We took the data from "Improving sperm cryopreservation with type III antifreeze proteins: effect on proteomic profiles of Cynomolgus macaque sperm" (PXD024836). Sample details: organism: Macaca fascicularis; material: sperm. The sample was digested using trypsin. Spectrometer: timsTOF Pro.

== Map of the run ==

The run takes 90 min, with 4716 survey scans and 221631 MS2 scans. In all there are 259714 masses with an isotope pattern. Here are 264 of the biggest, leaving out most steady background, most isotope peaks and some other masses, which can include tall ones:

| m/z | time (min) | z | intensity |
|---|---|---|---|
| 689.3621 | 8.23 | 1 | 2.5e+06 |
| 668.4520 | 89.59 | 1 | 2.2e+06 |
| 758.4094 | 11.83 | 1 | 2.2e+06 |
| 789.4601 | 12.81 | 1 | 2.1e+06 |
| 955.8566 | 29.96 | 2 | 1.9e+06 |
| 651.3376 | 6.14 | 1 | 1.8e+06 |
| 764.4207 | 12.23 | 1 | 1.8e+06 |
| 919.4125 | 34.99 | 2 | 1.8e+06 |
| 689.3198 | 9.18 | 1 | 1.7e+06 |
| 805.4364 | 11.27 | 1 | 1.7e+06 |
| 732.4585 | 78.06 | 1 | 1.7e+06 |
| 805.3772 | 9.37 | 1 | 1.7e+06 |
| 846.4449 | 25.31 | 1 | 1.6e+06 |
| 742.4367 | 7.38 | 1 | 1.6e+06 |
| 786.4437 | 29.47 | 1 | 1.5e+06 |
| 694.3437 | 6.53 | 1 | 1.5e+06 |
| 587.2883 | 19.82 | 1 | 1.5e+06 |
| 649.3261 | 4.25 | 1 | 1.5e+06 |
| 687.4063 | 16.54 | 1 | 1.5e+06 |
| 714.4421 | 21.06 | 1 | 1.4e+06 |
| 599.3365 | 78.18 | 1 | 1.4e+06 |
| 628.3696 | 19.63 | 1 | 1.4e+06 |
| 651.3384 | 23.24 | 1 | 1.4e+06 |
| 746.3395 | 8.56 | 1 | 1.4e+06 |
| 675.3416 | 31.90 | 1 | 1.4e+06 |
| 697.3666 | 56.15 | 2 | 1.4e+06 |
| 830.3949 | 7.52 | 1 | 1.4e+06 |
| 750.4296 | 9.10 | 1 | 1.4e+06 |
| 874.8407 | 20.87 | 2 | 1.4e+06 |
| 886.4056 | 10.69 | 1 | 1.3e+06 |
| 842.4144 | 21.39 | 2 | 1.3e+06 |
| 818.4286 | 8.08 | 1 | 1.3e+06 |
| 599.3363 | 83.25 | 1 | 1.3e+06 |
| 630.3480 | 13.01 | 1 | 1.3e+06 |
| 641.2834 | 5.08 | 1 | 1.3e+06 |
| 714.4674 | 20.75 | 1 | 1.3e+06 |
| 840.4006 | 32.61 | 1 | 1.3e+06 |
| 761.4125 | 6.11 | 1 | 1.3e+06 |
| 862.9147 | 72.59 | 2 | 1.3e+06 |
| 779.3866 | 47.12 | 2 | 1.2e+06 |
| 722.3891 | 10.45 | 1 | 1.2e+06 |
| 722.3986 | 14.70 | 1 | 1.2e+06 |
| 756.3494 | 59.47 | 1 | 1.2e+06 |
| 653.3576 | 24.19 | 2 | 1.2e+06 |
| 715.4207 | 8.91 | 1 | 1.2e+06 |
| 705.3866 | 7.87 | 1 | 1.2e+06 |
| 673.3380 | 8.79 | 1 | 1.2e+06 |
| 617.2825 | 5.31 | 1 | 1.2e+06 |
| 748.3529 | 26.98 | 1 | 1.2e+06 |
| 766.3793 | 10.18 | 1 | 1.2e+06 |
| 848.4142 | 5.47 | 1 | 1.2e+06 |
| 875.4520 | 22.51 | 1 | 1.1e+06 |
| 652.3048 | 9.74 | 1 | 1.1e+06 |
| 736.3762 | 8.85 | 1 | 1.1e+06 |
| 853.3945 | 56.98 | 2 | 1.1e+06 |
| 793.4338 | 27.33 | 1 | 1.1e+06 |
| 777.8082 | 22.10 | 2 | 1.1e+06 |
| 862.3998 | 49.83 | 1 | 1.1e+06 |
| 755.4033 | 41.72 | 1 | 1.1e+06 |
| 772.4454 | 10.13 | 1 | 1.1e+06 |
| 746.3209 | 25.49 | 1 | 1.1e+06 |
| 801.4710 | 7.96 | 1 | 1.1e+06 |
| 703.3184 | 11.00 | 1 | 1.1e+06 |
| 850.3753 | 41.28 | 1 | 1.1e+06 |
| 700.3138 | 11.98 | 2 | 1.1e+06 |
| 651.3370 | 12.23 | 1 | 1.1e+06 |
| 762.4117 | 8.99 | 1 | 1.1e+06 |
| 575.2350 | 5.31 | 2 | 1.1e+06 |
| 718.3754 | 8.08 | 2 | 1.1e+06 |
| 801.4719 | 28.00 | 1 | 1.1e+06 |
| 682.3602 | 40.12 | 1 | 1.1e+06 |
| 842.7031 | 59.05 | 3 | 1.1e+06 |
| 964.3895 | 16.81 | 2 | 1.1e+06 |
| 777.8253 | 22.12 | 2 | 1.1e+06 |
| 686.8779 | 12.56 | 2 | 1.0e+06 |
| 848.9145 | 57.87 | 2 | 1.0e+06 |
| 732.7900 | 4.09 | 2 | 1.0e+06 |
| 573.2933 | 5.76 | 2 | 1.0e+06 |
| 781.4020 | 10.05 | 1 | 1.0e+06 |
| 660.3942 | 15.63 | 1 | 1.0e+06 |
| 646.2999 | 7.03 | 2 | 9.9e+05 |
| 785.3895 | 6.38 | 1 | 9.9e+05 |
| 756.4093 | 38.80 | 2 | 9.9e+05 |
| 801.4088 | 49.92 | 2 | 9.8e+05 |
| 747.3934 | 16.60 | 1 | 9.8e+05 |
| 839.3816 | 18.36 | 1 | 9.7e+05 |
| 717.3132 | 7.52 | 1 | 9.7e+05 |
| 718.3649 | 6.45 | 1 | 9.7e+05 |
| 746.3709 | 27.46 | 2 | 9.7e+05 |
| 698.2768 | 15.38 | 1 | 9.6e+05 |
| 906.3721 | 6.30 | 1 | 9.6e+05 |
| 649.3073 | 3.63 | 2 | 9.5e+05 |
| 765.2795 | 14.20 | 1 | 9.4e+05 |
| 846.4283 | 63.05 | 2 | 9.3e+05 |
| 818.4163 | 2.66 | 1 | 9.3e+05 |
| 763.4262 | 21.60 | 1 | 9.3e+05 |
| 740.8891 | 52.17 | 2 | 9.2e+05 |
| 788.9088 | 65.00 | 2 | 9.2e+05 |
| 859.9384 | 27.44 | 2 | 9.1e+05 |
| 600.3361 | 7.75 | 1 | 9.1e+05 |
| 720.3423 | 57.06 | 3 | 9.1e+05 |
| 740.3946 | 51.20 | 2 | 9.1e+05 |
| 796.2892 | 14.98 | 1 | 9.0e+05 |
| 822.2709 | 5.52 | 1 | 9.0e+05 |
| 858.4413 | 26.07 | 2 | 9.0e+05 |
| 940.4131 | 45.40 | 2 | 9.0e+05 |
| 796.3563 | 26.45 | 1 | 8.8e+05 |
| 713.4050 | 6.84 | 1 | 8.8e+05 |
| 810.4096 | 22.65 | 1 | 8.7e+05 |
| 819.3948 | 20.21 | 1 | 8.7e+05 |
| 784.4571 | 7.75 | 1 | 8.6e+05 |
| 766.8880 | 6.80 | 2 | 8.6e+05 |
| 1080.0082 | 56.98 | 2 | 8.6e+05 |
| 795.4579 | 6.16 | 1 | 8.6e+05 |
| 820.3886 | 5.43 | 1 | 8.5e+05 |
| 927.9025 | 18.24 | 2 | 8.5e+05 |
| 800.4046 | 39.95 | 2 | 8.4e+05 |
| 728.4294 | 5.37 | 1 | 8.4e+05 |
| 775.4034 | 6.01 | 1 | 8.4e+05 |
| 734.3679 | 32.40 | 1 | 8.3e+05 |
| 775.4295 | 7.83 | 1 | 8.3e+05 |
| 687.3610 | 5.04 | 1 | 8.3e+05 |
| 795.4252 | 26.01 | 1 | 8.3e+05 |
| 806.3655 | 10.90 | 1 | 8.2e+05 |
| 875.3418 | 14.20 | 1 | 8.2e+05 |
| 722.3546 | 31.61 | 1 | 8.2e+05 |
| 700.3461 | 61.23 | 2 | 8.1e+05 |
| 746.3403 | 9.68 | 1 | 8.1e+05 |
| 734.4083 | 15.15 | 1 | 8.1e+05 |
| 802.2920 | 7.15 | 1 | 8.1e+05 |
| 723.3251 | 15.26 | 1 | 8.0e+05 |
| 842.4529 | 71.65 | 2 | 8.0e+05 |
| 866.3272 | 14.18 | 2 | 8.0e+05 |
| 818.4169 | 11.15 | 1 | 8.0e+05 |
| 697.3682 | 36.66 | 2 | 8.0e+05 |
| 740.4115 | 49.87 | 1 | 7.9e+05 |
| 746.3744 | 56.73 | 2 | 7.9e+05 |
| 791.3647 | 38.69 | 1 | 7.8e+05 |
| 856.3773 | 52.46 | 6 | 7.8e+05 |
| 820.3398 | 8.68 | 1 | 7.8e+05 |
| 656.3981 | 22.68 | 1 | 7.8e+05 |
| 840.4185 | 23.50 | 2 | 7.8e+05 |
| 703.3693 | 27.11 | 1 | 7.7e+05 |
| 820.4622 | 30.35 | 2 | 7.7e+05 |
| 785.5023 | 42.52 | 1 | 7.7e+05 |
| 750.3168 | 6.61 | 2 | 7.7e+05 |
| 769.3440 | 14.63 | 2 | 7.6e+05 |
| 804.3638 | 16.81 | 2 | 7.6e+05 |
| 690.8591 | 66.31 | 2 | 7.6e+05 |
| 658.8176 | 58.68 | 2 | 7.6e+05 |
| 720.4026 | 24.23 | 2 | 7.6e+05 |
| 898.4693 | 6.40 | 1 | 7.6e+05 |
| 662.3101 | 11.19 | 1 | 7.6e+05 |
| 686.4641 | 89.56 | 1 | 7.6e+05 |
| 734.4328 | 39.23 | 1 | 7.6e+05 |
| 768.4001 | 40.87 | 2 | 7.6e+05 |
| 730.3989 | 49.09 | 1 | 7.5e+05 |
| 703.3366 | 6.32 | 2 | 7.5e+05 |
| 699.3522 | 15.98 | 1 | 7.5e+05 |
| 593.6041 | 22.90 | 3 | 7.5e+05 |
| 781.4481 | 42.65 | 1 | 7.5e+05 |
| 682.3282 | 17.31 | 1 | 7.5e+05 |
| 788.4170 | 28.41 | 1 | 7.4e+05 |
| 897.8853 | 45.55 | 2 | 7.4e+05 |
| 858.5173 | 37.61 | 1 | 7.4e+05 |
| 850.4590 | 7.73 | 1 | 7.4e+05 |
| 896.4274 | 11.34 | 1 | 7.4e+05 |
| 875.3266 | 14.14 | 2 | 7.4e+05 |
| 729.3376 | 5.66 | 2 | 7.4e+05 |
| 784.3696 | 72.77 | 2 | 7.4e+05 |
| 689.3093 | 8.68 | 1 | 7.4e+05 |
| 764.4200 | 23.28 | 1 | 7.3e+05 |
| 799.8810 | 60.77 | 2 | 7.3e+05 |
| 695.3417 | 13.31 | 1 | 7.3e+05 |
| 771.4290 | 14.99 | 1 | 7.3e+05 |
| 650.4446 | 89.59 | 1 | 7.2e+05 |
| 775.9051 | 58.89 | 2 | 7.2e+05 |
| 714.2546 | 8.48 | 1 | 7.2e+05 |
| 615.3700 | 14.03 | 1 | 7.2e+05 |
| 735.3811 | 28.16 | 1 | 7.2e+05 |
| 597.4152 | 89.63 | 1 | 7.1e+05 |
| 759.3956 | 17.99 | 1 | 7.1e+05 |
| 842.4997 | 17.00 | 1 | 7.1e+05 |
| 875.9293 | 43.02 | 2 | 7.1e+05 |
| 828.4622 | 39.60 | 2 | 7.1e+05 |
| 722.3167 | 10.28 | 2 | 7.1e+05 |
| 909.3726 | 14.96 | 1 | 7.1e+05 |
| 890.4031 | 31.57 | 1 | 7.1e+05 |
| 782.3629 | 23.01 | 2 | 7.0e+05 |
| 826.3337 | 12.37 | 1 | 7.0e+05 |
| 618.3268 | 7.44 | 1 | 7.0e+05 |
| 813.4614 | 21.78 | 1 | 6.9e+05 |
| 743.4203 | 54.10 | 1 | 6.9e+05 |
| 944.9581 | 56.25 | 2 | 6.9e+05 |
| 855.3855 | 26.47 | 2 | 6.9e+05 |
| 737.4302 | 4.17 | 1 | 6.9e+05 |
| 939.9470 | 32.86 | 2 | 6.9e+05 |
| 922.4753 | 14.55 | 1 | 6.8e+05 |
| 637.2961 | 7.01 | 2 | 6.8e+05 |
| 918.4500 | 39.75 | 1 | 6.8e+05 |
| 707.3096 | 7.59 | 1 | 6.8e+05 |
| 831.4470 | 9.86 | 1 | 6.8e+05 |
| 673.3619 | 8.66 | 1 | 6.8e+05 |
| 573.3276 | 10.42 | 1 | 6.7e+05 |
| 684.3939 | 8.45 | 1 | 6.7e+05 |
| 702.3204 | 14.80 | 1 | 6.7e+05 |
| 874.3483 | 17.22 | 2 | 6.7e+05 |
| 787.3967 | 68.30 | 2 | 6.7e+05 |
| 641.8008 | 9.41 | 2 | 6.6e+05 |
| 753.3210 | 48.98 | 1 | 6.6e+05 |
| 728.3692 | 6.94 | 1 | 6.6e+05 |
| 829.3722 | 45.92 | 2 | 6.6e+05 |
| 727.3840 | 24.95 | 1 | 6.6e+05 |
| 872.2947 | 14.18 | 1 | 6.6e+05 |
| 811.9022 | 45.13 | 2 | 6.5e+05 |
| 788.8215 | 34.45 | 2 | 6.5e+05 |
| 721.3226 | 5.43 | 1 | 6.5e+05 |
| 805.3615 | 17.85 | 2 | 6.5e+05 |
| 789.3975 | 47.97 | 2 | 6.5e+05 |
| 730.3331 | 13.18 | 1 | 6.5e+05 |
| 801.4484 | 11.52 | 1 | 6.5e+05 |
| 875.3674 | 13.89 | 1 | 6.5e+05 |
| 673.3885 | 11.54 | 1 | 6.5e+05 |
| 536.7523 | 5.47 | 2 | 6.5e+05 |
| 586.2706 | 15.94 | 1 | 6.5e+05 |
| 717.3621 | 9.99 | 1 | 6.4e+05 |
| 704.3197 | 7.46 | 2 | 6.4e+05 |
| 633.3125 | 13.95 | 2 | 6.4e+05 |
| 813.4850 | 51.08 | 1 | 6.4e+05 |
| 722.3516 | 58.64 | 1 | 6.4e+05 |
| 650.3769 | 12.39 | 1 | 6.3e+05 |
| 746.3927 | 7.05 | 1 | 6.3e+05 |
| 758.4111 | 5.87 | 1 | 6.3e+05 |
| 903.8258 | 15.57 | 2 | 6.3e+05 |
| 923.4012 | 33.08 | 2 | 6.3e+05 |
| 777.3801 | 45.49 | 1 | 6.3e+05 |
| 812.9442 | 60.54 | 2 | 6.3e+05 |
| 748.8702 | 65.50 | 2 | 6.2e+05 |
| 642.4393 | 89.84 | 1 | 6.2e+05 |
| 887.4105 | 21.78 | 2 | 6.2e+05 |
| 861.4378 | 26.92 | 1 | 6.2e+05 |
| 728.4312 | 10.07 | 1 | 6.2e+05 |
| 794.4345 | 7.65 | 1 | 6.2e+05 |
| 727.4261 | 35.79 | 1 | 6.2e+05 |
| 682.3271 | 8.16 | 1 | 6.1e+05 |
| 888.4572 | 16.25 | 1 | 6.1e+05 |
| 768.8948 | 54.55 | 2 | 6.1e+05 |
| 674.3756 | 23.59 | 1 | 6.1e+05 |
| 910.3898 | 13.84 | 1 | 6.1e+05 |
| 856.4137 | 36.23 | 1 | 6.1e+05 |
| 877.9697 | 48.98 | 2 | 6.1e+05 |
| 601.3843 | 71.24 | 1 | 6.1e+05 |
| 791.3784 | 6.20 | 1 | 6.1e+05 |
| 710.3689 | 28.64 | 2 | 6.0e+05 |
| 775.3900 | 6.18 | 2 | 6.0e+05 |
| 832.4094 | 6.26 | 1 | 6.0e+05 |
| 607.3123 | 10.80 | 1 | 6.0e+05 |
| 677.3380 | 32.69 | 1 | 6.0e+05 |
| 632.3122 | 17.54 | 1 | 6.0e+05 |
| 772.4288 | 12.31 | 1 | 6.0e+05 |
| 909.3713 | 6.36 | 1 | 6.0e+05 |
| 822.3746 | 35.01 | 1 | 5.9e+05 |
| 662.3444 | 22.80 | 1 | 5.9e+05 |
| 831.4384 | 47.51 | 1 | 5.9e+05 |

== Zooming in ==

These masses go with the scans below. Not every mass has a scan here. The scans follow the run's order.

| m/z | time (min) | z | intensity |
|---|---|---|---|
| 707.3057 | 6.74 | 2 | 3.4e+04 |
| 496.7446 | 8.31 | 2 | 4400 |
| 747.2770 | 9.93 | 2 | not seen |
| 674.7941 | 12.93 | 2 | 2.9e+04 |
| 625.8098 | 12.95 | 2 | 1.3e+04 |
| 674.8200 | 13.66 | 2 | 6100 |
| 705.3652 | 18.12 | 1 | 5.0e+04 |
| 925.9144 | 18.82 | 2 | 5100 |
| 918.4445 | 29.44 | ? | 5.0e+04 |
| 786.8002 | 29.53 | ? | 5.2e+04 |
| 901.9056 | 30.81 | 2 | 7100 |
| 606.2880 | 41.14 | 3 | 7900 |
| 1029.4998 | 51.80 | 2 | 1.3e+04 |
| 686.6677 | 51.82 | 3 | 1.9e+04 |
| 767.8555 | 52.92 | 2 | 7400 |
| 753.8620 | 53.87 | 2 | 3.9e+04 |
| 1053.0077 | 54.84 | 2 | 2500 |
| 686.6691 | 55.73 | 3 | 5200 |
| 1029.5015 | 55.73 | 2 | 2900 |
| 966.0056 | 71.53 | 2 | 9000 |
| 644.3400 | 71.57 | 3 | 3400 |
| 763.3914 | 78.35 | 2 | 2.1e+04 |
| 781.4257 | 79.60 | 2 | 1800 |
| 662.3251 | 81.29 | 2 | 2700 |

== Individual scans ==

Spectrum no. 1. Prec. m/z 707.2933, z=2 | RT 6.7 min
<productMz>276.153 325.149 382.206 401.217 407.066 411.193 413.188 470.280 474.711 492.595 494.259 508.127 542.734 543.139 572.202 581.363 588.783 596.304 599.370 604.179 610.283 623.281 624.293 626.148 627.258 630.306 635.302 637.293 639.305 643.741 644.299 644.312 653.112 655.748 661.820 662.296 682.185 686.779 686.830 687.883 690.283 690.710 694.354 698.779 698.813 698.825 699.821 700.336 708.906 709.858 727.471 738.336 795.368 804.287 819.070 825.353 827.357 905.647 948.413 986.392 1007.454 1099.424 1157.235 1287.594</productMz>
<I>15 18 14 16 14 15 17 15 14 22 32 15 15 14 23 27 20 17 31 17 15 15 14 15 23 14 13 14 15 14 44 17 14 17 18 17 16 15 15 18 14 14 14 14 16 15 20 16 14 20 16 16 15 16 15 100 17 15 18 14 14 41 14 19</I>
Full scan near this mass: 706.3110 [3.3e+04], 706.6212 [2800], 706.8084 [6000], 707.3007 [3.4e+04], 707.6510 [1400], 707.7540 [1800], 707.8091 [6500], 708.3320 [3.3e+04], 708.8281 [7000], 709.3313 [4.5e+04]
Plausible peptides:
1. LSNNC(+57.02)SDESPYK (90%)
Interpreted peaks: 411.19 -> b4-H2O+, 413.19 -> y7++, 494.26 -> y4+, 572.20 -> b5-NH3+, 698.78 -> precursor-NH3++, 738.34 -> y6+, 825.35 -> y7+, 1099.42 -> y9+

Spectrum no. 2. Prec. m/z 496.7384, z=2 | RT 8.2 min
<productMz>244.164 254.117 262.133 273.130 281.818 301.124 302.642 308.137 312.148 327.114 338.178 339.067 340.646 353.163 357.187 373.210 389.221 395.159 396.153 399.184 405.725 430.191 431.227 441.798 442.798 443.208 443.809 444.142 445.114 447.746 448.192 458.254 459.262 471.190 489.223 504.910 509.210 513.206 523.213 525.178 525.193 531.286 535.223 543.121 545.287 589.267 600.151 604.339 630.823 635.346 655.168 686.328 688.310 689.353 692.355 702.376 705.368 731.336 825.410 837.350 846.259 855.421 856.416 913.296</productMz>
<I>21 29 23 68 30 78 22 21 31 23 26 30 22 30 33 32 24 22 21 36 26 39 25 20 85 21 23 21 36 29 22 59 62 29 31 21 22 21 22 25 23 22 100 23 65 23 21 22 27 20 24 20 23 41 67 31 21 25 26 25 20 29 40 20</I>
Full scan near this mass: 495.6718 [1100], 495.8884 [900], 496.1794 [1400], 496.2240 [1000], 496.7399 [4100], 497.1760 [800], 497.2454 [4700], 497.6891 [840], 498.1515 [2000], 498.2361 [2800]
Plausible peptides:
1. HYFSPVDK (95%)
Interpreted peaks: 262.13 -> y2+, 273.13 -> a2+, 301.12 -> b2+, 399.18 -> internal SPVD, 448.19 -> b3+, 458.25 -> y4+, 535.22 -> b4+, 545.29 -> y5+, 692.36 -> y6+, 731.34 -> b6+, 855.42 -> y7+

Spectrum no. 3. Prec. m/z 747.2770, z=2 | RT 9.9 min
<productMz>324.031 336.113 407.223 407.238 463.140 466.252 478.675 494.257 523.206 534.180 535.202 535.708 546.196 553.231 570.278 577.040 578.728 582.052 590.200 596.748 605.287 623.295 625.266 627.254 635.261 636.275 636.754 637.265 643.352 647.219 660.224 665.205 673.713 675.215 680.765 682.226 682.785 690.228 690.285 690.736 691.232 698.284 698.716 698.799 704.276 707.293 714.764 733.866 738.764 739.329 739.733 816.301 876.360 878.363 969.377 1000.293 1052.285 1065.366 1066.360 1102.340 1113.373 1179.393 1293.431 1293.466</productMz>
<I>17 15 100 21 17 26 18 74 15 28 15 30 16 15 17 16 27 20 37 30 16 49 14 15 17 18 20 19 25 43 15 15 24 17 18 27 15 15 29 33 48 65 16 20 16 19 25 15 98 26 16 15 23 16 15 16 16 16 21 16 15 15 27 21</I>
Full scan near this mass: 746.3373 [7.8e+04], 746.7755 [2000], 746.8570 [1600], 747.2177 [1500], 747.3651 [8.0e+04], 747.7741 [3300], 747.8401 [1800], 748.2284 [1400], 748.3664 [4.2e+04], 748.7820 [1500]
Plausible peptides:
1. LSNNC(+57.02)S(+79.97)DESPYK (98%)
Interpreted peaks: 407.22 -> y3+, 494.26 -> y4+, 590.20 -> y9++, 605.29 -> y5-H2O+, 623.30 -> y5+, 647.22 -> y10++, 682.23 -> y11-NH3++, 690.74 -> y11++, 691.23 -> y11++ isotope, 698.28 -> precursor-H3PO4++, 738.76 -> precursor-NH3++, 1000.29 -> b8+, 1179.39 -> y9+, 1293.43 -> y10+

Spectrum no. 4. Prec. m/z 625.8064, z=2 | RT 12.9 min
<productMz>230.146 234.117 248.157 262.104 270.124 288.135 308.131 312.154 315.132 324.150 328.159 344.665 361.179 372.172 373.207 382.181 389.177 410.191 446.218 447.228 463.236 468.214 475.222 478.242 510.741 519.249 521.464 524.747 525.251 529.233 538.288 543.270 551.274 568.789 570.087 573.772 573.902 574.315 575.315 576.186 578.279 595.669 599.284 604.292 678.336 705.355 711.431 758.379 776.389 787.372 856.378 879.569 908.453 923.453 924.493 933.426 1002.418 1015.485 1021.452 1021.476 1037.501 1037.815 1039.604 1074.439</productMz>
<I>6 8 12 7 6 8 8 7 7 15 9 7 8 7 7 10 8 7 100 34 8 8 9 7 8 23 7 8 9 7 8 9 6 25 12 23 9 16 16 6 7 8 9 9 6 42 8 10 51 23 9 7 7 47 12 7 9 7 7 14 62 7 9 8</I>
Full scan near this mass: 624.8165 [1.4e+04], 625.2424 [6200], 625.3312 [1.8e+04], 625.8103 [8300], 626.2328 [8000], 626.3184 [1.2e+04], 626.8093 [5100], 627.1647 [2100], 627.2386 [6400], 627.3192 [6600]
Plausible peptides:
1. NVNFAMKSET(-18.01)K (60%)
2. NVNFAMKS(-18.01)ETK (15%)
3. NVNFAMKSE(-18.01)TK (10%)
These differ only in where the modification sits.
Interpreted peaks for the first candidate: 230.15 -> y2+, 328.16 -> b3+, 344.67 -> y6-NH3++, 446.22 -> y4+, 447.23 -> a4+, 475.22 -> b4+, 478.24 -> internal FAMK, 510.74 -> y9-NH3++, 519.25 -> y9++, 529.23 -> b5-NH3+, 568.79 -> y10++, 574.32 -> y5+, 705.36 -> y6+, 758.38 -> y7-H2O+, 776.39 -> y7+, 787.37 -> b7-H2O+, 923.45 -> y8+, 1021.48 -> b9+, 1037.50 -> y9+

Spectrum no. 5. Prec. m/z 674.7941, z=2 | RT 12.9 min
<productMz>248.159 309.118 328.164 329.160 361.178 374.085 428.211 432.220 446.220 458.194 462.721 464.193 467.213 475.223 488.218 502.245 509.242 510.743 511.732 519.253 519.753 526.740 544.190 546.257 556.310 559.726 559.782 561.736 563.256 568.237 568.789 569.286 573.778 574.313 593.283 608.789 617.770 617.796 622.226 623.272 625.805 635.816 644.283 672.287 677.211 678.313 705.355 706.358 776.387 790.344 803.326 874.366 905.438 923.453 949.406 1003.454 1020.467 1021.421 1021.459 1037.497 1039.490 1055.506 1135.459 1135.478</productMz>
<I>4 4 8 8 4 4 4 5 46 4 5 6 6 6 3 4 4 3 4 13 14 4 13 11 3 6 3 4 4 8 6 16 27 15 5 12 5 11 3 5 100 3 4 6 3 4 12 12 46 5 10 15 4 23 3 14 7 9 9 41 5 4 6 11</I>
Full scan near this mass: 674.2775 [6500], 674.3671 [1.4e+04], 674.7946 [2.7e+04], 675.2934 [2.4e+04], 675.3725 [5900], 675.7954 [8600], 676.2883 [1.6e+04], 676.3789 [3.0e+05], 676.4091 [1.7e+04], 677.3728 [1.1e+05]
Plausible peptides:
1. NVNFAMKSET(+79.97)K (60%)
2. NVNFAMKS(+79.97)ETK (40%)
These differ only in where the modification sits.
Interpreted peaks for the first candidate: 328.16 -> b3+, 432.22 -> internal VNFA, 446.22 -> y4-H3PO4+, 458.19 -> b4-NH3+, 464.19 -> internal NFAM, 475.22 -> b4+, 519.25 -> y9-H3PO4++, 519.75 -> y9-H3PO4++ isotope, 544.19 -> y4+, 546.26 -> b5+, 559.73 -> y9-NH3++, 568.24 -> y9++, 568.79 -> y10-H3PO4++, 574.31 -> y5-H3PO4+, 617.77 -> y10++, 625.81 -> precursor-H3PO4++, 672.29 -> y5+, 705.36 -> y6-H3PO4+, 776.39 -> y7-H3PO4+, 803.33 -> y6+, 874.37 -> y7+, 923.45 -> y8-H3PO4+, 1003.45 -> b9-H2O+, 1021.42 -> y8+, 1021.46 -> b9+, 1037.50 -> y9-H3PO4+, 1135.48 -> y9+

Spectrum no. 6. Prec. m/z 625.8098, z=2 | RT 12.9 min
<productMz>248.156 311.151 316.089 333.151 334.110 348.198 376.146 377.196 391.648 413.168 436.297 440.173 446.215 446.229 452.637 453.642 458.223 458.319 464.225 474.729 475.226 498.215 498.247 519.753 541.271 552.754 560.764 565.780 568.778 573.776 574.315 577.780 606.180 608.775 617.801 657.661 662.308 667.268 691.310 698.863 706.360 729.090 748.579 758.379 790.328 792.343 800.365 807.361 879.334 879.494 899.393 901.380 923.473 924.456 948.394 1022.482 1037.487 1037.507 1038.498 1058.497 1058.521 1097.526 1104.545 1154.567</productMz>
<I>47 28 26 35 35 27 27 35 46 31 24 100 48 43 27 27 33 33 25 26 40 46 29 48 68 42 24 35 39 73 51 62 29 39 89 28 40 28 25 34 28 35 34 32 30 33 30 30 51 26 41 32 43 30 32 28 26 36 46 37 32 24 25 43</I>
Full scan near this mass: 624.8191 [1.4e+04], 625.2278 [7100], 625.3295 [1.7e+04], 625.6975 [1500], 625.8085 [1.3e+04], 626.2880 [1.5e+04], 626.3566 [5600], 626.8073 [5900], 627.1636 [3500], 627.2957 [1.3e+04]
Plausible peptides:
1. NVNFAMKS(-18.01)ETK (55%)
2. NVNFAMKSE(-18.01)TK (25%)
3. NVNFAMKSET(-18.01)K (5%)
These differ only in where the modification sits.
Interpreted peaks for the first candidate: 248.16 -> y2+, 377.20 -> y3+, 446.23 -> y4+, 475.23 -> b4+, 552.75 -> b10++, 568.78 -> y10++, 574.32 -> y5+, 758.38 -> y7-H2O+, 923.47 -> y8+, 1037.51 -> y9+

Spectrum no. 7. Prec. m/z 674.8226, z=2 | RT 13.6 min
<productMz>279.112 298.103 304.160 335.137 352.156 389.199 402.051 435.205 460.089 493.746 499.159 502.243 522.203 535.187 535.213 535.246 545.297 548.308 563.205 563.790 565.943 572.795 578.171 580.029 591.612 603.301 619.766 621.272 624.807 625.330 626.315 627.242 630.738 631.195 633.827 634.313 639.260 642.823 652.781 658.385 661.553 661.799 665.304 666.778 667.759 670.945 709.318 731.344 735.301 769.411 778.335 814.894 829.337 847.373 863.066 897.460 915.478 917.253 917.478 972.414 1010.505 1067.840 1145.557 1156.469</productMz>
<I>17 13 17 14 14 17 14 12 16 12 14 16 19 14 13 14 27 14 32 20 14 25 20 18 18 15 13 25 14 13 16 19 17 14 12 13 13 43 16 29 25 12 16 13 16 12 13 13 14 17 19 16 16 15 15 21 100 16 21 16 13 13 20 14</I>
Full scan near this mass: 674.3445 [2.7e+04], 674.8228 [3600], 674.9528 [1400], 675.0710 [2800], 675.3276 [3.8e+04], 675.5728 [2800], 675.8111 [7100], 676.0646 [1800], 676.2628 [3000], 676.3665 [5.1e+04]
Plausible peptides:
1. GM(+15.99)TQEQLEQIR (99%)
Interpreted peaks: 535.21 -> a5+, 545.30 -> y4+, 563.21 -> b5+, 563.79 -> y9-H2O++, 572.80 -> y9++, 642.82 -> precursor-CH4SO++, 658.39 -> y5+, 769.41 -> y6-NH3+, 897.46 -> y7-H2O+, 915.48 -> y7+

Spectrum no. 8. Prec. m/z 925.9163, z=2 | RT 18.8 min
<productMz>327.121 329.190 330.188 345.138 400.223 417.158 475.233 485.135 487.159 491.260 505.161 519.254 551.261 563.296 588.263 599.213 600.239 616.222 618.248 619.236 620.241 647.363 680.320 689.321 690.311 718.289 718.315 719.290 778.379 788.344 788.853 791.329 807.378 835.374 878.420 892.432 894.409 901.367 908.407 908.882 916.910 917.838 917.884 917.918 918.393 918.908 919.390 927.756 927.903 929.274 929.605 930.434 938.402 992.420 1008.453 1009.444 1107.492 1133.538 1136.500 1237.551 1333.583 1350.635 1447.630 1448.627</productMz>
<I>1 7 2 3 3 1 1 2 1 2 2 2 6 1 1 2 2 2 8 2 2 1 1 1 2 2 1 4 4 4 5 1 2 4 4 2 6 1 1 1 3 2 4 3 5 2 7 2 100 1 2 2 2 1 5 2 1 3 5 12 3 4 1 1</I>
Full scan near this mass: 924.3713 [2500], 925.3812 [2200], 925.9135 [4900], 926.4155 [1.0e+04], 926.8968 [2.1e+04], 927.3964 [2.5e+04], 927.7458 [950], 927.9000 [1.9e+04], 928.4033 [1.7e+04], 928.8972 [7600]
Plausible peptides:
1. MTGEEAVNQDEASQTLK (60%)
Interpreted peaks: 619.24 -> b6+, 647.36 -> y6+, 690.31 -> a7+, 718.32 -> b7+, 916.91 -> precursor-H2O++, 1133.54 -> y10+

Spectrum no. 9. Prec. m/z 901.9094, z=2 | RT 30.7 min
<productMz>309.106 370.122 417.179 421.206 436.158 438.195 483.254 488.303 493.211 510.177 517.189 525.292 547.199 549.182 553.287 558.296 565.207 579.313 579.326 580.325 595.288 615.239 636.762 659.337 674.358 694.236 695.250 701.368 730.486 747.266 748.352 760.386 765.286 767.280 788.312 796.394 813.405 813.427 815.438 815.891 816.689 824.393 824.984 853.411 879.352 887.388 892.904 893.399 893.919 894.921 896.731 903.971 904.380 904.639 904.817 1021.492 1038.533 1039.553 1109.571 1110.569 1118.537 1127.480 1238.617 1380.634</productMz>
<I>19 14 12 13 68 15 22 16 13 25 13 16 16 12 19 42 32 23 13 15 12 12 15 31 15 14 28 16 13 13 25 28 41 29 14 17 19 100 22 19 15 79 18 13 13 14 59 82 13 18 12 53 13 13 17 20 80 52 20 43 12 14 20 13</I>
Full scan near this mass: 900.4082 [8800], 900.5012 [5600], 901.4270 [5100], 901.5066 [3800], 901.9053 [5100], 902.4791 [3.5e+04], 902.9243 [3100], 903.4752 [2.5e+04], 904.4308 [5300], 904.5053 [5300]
Plausible peptides:
1. C(+57.02)FQEEAPQPHYQLR (90%)
Interpreted peaks: 436.16 -> b3+, 547.20 -> b4-H2O+, 565.21 -> b4+, 579.33 -> y4+, 694.24 -> b5+, 747.27 -> b6-H2O+, 748.35 -> y12++, 765.29 -> b6+, 796.39 -> y6-NH3+, 813.43 -> y6+, 892.90 -> precursor-H2O++, 893.40 -> precursor-NH3++, 1021.49 -> y8-NH3+, 1038.53 -> y8+, 1109.57 -> y9+, 1238.62 -> y10+

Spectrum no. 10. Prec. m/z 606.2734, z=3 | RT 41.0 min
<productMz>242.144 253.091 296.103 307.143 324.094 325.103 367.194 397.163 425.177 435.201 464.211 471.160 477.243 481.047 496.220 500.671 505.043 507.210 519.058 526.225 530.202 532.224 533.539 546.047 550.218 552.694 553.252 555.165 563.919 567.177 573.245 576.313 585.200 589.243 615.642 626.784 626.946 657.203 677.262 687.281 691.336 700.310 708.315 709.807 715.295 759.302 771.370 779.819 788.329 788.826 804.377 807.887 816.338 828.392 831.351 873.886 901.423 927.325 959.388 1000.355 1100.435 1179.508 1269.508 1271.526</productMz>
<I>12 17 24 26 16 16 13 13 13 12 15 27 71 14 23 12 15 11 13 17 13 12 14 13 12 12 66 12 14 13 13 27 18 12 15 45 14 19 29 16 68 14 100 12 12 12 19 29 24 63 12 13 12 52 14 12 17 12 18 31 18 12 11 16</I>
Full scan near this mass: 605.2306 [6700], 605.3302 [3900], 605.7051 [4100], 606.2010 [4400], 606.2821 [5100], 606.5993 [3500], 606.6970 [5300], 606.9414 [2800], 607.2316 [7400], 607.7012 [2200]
Plausible peptides:
1. AGLC(+57.02)YFNYHDVGIC(+57.02)K (99%)
Interpreted peaks: 242.14 -> b3+, 307.14 -> y2+, 425.18 -> internal YFN, 477.24 -> y4+, 553.25 -> y9++, 576.31 -> y5+, 626.78 -> y10++, 691.34 -> y6+, 708.32 -> y11++, 779.82 -> y12-NH3++, 788.33 -> y12++, 828.39 -> y7+

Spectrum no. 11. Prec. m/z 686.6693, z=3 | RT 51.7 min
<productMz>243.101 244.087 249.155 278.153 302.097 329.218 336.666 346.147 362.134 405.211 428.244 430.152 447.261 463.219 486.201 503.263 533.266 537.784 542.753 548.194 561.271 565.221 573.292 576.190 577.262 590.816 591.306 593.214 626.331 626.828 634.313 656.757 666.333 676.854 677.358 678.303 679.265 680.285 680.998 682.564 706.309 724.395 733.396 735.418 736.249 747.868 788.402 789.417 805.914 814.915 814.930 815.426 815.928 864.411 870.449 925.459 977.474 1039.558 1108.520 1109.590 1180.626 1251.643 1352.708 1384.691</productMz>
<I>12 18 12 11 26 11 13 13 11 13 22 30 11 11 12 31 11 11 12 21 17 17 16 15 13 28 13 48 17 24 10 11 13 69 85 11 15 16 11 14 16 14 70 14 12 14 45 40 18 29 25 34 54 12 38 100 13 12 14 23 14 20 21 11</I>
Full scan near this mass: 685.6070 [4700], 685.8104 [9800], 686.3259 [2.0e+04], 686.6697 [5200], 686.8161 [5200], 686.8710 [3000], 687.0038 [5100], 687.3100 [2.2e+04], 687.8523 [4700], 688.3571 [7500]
Plausible peptides:
1. AN(+0.98)DQYLTAAAIHNLDEAVK (95%)
Interpreted peaks: 302.10 -> b3+, 405.21 -> internal QYL, 428.24 -> y4-H2O+, 430.15 -> b4+, 565.22 -> a5+, 576.19 -> b5-NH3+, 590.82 -> y11++, 593.21 -> b5+, 626.33 -> y12++, 626.83 -> y12++ isotope, 676.85 -> y13++, 677.36 -> y13++ isotope, 678.30 -> a6+, 681.00 -> precursor-NH3+++, 706.31 -> b6+, 724.40 -> y14-H2O++, 733.40 -> y14++, 788.40 -> y7+, 805.91 -> y15-H2O++, 814.93 -> y15++, 815.43 -> y15++ isotope, 815.93 -> y15++ 2nd isotope, 870.45 -> y16-NH3++, 925.46 -> y8+, 1109.59 -> y10+, 1180.63 -> y11+, 1251.64 -> y12+, 1352.71 -> y13+

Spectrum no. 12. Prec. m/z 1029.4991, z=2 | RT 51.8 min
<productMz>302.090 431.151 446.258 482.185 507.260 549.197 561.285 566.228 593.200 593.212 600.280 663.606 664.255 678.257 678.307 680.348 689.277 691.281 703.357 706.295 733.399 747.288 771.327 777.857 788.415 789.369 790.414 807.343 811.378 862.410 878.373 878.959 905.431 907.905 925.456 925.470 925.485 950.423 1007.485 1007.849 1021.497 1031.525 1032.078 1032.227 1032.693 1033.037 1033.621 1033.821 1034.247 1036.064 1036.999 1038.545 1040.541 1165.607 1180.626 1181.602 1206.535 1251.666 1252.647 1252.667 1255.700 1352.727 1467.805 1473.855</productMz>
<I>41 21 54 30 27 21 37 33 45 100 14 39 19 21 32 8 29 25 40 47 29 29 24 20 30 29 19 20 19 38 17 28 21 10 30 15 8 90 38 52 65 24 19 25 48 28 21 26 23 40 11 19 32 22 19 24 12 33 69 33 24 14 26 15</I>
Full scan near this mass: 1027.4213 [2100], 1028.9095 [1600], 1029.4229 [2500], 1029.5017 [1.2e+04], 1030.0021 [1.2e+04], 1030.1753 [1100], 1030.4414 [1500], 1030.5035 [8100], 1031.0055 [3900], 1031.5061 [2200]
The same neutral mass as scan 11, in a different charge state and at about the same time. Shared peaks include scan 11's b5+, b6+, y7+, y8+, y11+, y12+, y13+ and y14++.
Plausible peptides:
1. AN(+0.98)DQYLTAAAIHNLDEAVK (95%)
Interpreted peaks: 302.09 -> b3+, 446.26 -> y4+, 561.29 -> y5+, 593.21 -> b5+, 678.31 -> a6+, 689.28 -> b6-NH3+, 706.30 -> b6+, 733.40 -> y14++, 788.42 -> y7+, 807.34 -> b7+, 862.41 -> b16-H2O++, 878.37 -> b8+, 878.96 -> y16++, 925.47 -> y8+, 1038.55 -> y9+, 1180.63 -> y11+, 1251.67 -> y12+, 1252.67 -> y12+ isotope, 1352.73 -> y13+

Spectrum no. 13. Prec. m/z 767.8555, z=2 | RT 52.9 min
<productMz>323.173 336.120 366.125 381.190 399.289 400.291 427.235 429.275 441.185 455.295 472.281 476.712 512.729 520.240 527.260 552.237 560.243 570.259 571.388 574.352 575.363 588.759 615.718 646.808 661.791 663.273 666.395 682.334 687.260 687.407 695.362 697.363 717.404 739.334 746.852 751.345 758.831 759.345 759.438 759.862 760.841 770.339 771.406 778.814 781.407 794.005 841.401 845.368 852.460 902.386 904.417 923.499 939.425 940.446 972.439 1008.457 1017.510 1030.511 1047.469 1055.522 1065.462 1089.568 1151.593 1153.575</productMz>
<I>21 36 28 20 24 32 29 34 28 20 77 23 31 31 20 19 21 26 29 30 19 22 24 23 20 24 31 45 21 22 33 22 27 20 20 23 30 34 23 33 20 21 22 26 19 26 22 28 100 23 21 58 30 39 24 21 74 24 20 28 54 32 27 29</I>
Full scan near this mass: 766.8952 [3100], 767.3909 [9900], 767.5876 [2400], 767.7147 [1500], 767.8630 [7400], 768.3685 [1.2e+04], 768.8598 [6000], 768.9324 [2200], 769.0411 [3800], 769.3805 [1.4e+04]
Plausible peptides:
1. VLGAEPQDEIVYDS (90%)
Interpreted peaks: 366.13 -> y3-H2O+, 695.36 -> b7+, 759.35 -> precursor-NH3++, 939.43 -> b9+, 1047.47 -> y9-H2O+, 1065.46 -> y9+, 1151.59 -> b11+

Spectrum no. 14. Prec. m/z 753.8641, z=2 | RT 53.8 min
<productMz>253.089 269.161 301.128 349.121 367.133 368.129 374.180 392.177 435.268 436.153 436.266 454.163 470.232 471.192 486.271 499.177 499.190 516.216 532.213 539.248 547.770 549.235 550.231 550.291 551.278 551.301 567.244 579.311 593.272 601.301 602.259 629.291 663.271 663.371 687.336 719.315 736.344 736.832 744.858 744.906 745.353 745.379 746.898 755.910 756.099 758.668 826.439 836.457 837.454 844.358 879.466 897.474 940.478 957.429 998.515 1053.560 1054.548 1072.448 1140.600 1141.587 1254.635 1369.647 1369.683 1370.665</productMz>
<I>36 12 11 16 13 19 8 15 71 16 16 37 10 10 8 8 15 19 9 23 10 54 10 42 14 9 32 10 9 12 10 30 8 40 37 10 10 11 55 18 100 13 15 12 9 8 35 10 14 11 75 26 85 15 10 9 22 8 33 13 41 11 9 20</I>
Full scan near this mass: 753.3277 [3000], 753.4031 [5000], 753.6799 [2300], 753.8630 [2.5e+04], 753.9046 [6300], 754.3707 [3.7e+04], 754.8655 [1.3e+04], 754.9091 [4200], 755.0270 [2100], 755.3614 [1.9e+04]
Plausible peptides:
1. HDNSINYLDFLR (99%)
Interpreted peaks: 253.09 -> b2+, 349.12 -> b3-H2O+, 367.13 -> b3+, 392.18 -> internal YLD, 435.27 -> y3+, 436.15 -> b4-H2O+, 454.16 -> b4+, 539.25 -> a5+, 549.24 -> b5-H2O+, 550.29 -> y4+, 567.24 -> b5+, 663.27 -> b6-H2O+, 663.37 -> y5+, 744.86 -> precursor-H2O++, 745.35 -> precursor-NH3++, 826.44 -> y6+, 844.36 -> b7+, 940.48 -> y7+, 957.43 -> b8+, 1053.56 -> y8+, 1072.45 -> b9+, 1140.60 -> y9+, 1254.64 -> y10+, 1369.68 -> y11+

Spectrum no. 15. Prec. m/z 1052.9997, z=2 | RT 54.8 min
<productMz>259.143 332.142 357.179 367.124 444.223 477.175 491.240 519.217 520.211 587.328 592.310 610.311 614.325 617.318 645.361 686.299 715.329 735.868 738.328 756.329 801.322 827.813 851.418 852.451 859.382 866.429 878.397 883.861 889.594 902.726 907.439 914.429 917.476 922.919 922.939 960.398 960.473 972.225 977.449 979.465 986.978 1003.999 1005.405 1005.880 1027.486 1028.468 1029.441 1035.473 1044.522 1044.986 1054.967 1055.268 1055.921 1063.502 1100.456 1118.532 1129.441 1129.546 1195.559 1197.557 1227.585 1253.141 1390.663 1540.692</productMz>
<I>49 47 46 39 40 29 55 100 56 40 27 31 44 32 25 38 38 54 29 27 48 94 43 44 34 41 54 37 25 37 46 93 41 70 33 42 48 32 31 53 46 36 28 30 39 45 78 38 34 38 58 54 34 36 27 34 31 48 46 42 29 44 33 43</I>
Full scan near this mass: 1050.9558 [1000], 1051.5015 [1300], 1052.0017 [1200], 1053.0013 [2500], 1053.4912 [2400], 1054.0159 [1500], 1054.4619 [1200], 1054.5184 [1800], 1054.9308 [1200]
Plausible peptides:
1. TGTQMPVYVTGITNHQNPF (75%)
Interpreted peaks: 519.22 -> b5+, 715.33 -> b7+, 756.33 -> y6+, 878.40 -> b8+, 914.43 -> y16-H2O++, 977.45 -> b9+, 1027.49 -> y9+, 1227.59 -> y11+, 1390.66 -> y12+

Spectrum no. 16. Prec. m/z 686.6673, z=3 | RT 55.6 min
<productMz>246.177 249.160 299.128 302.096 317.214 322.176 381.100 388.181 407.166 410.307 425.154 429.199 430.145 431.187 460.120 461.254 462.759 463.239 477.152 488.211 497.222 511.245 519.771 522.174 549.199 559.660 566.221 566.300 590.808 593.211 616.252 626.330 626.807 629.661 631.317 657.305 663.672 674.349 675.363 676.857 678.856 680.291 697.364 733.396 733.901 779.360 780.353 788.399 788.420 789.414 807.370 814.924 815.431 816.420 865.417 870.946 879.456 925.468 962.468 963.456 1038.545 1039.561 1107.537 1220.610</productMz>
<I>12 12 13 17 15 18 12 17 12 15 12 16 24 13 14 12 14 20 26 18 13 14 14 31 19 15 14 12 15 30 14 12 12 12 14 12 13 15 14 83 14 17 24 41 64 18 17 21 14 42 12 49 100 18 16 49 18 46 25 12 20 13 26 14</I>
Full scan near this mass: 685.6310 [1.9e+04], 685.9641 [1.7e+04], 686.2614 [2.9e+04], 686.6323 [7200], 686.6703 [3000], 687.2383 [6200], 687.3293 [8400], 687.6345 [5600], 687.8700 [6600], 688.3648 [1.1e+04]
The same neutral mass as scan 12, at another charge, but 4 min later. The peaks in common include that scan's b3+, b5+, y7+, y8+, y9+ and y14++.
Plausible peptides:
1. AN(+0.98)DQYLTAAAIHNLDEAVK (95%)
2. ANDQ(+0.98)YLTAAAIHNLDEAVK (5%)
These differ only in where the modification sits.
Interpreted peaks for the first candidate: 246.18 -> y2+, 302.10 -> b3+, 317.21 -> y3+, 430.15 -> b4+, 463.24 -> y8++, 519.77 -> y9++, 522.17 -> internal N(+0.98)DQY, 590.81 -> y11++, 593.21 -> b5+, 626.33 -> y12++, 626.81 -> b12-H2O++, 676.86 -> y13++, 733.40 -> y14++, 733.90 -> y14++ isotope, 788.42 -> y7+, 814.92 -> y15++, 925.47 -> y8+, 1038.55 -> y9+

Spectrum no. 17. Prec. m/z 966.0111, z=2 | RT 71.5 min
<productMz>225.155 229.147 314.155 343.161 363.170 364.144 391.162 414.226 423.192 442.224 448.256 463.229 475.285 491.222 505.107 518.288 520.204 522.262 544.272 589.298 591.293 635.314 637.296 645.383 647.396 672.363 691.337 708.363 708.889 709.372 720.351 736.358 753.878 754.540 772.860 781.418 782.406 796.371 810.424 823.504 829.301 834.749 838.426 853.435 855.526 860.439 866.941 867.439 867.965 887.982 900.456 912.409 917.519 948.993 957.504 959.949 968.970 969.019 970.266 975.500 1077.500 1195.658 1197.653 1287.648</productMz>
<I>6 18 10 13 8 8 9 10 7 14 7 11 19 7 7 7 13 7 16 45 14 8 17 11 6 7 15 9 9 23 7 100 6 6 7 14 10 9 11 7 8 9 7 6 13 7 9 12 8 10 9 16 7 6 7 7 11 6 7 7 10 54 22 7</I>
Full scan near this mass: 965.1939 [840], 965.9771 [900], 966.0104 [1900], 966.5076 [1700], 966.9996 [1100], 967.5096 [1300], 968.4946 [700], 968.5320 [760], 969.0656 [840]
Plausible peptides:
1. VVDGAFFPNEPLGLLSQK (90%)
Interpreted peaks: 442.22 -> b5+, 463.23 -> internal AFFP, 475.29 -> y4+, 589.30 -> b6+, 645.38 -> y6+, 708.36 -> a7+, 736.36 -> b7+, 855.53 -> y8+, 866.94 -> y16++, 867.44 -> y16++ isotope, 957.50 -> precursor-NH3++, 1195.66 -> y11+

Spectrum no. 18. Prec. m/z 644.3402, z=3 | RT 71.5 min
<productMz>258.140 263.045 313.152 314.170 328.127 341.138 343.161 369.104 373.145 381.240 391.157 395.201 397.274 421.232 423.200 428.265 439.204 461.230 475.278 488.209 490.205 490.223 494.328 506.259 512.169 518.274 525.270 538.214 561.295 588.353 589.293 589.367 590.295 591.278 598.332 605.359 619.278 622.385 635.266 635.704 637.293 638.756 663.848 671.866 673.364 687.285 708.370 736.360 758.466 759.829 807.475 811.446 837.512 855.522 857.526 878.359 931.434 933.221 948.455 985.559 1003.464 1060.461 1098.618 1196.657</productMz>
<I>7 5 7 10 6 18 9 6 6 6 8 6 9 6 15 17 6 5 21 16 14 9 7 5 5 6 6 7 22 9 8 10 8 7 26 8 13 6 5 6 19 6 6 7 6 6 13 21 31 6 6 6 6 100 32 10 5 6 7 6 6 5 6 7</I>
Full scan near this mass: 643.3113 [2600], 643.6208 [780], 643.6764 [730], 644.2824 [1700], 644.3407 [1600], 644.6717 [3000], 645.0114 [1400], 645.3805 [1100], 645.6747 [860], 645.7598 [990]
The same neutral mass as scan 17, at another charge and at about the same time. Shared peaks include scan 17's b6+, b7+, y4+ and y8+.
Plausible peptides:
1. VVDGAFFPNEPLGLLSQK (90%)
Interpreted peaks: 258.14 -> y2-NH3+, 314.17 -> b3+, 343.16 -> internal VDGA, 391.16 -> internal DGAF, 397.27 -> internal LGLL, 423.20 -> internal GAFF, 428.27 -> y8++, 475.28 -> y4+, 488.21 -> internal FPNE, 494.33 -> internal PLGLL, 561.30 -> a6+, 589.29 -> b6+, 598.33 -> y11++, 671.87 -> y12++, 708.37 -> a7+, 736.36 -> b7+, 758.47 -> y7+, 837.51 -> y8-H2O+, 855.52 -> y8+

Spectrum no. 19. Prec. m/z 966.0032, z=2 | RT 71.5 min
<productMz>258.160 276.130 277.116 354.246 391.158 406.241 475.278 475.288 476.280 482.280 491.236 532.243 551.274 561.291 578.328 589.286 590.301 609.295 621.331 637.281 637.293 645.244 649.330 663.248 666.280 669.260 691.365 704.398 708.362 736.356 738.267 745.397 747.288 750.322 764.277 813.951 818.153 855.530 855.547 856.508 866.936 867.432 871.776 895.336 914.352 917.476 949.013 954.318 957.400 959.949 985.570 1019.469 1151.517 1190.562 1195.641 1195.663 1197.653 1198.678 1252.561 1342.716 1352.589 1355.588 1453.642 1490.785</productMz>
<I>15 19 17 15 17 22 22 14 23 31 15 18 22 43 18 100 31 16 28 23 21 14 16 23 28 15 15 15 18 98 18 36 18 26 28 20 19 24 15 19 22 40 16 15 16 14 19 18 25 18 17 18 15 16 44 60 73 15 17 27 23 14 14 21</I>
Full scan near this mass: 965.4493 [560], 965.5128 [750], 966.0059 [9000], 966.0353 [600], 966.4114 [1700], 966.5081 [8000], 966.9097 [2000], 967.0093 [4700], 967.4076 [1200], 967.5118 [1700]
The same neutral mass as scan 18, at another charge and at about the same time. Recurring here: scan 18's b6+, b7+, y4+ and y8+.
Plausible peptides:
1. VVDGAFFPNEPLGLLSQK (90%)
Interpreted peaks: 475.29 -> y4+, 589.29 -> b6+, 708.36 -> a7+, 736.36 -> b7+, 745.40 -> y13++, 855.53 -> y8+, 866.94 -> y16++, 867.43 -> y16++ isotope, 1195.66 -> y11+, 1342.72 -> y12+

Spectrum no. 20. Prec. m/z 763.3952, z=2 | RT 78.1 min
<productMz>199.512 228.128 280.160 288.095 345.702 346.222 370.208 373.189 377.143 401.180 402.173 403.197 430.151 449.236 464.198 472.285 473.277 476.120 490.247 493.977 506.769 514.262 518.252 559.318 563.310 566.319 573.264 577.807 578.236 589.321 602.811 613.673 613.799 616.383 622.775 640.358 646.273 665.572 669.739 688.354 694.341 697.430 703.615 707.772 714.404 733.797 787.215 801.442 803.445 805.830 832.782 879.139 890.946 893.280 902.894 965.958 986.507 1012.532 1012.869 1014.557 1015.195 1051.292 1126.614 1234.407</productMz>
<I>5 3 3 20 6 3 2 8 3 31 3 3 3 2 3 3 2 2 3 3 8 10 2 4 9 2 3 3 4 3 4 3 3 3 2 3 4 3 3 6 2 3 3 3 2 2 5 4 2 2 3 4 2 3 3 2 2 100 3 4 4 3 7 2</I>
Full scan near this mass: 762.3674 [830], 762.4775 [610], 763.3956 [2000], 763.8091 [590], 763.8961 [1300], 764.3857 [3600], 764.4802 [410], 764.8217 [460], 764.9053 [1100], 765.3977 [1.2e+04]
Plausible peptides:
1. (+42.01)-MNLLPNIESPVTR (50%)
2. (+42.01)-MNLLPNLESPVTR (50%)
These differ only by I and L, which have the same mass.
Interpreted peaks for the first candidate: 288.10 -> b2+, 373.19 -> a3+, 401.18 -> b3+, 449.24 -> y8-H2O++, 472.29 -> y4+, 506.77 -> y9++, 514.26 -> b4+, 559.32 -> y5+, 563.31 -> y10++, 688.35 -> y6+, 801.44 -> y7+, 1012.53 -> y9+

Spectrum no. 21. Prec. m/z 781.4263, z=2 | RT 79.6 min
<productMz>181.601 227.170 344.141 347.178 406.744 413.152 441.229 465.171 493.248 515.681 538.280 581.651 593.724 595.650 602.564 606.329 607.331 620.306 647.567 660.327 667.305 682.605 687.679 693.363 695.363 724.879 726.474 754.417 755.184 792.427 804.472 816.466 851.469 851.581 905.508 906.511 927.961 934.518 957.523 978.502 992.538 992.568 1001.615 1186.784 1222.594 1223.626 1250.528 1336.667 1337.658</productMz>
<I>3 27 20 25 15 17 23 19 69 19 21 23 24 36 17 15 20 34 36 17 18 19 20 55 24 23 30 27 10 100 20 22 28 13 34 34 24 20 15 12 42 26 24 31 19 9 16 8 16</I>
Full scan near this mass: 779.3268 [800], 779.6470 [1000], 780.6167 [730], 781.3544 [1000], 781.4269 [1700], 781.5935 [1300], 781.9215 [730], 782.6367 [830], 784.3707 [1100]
Plausible peptides:
1. LLLDDSLVSIFGNR (80%)
2. LLLDDSLVSLFGNR (20%)
These differ only by I and L, which have the same mass.
Interpreted peaks for the first candidate: 227.17 -> b2+, 344.14 -> internal LDD, 493.25 -> y4+, 606.33 -> y5+, 693.36 -> y6+, 724.88 -> y13++, 792.43 -> y7+, 851.47 -> b8-H2O+, 905.51 -> y8+, 906.51 -> y8+ isotope, 992.54 -> y9+, 1222.59 -> y11+

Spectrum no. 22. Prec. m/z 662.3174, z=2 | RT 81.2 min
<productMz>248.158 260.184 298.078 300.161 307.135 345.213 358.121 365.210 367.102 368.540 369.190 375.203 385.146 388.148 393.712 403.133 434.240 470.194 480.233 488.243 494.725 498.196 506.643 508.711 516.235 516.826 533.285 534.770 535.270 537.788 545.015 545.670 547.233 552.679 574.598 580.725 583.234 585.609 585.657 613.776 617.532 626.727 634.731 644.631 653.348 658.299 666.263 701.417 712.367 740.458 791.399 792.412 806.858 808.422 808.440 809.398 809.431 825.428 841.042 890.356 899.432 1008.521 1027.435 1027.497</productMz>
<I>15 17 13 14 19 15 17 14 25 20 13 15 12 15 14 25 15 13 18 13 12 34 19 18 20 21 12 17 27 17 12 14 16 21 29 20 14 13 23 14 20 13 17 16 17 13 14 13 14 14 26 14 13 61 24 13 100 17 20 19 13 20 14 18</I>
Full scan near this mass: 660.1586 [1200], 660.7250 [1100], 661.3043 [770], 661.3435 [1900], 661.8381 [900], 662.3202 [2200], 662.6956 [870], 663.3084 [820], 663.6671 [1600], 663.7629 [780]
Plausible peptides:
1. C(+39.99)ATSLFNIWTK (35%)
Interpreted peaks: 248.16 -> y2+, 403.13 -> b4+, 434.24 -> y3+, 498.20 -> b5-H2O+, 791.40 -> y6-NH3+, 808.44 -> y6+

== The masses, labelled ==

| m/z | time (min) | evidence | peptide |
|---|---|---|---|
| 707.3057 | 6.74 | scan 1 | LSNNC(+57.02)SDESPYK |
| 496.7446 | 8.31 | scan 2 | HYFSPVDK |
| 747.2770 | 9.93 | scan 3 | LSNNC(+57.02)S(+79.97)DESPYK |
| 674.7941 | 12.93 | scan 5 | NVNFAMKSET(+79.97)K (site uncertain) |
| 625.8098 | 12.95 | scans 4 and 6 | NVNFAMKSET(-18.01)K (site uncertain) |
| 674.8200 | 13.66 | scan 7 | GM(+15.99)TQEQLEQIR |
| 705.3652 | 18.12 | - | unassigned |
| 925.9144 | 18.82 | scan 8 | MTGEEAVNQDEASQTLK (uncertain) |
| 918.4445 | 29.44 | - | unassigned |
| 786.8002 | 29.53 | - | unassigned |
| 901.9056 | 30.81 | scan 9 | C(+57.02)FQEEAPQPHYQLR |
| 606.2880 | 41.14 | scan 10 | AGLC(+57.02)YFNYHDVGIC(+57.02)K |
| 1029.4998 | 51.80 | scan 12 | AN(+0.98)DQYLTAAAIHNLDEAVK |
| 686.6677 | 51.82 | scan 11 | AN(+0.98)DQYLTAAAIHNLDEAVK |
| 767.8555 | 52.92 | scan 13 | VLGAEPQDEIVYDS |
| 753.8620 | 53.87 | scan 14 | HDNSINYLDFLR |
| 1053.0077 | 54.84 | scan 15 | TGTQMPVYVTGITNHQNPF (uncertain) |
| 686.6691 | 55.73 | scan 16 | AN(+0.98)DQYLTAAAIHNLDEAVK (site uncertain) |
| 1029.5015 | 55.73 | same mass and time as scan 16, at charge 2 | AN(+0.98)DQYLTAAAIHNLDEAVK (site uncertain) |
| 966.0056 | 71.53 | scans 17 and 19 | VVDGAFFPNEPLGLLSQK |
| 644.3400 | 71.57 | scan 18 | VVDGAFFPNEPLGLLSQK |
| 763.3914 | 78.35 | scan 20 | (+42.01)-MNLLPNIESPVTR (I or L uncertain) |
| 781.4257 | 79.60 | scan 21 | LLLDDSLVSIFGNR (I or L uncertain) |
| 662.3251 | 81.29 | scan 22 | C(+39.99)ATSLFNIWTK (only a guess) |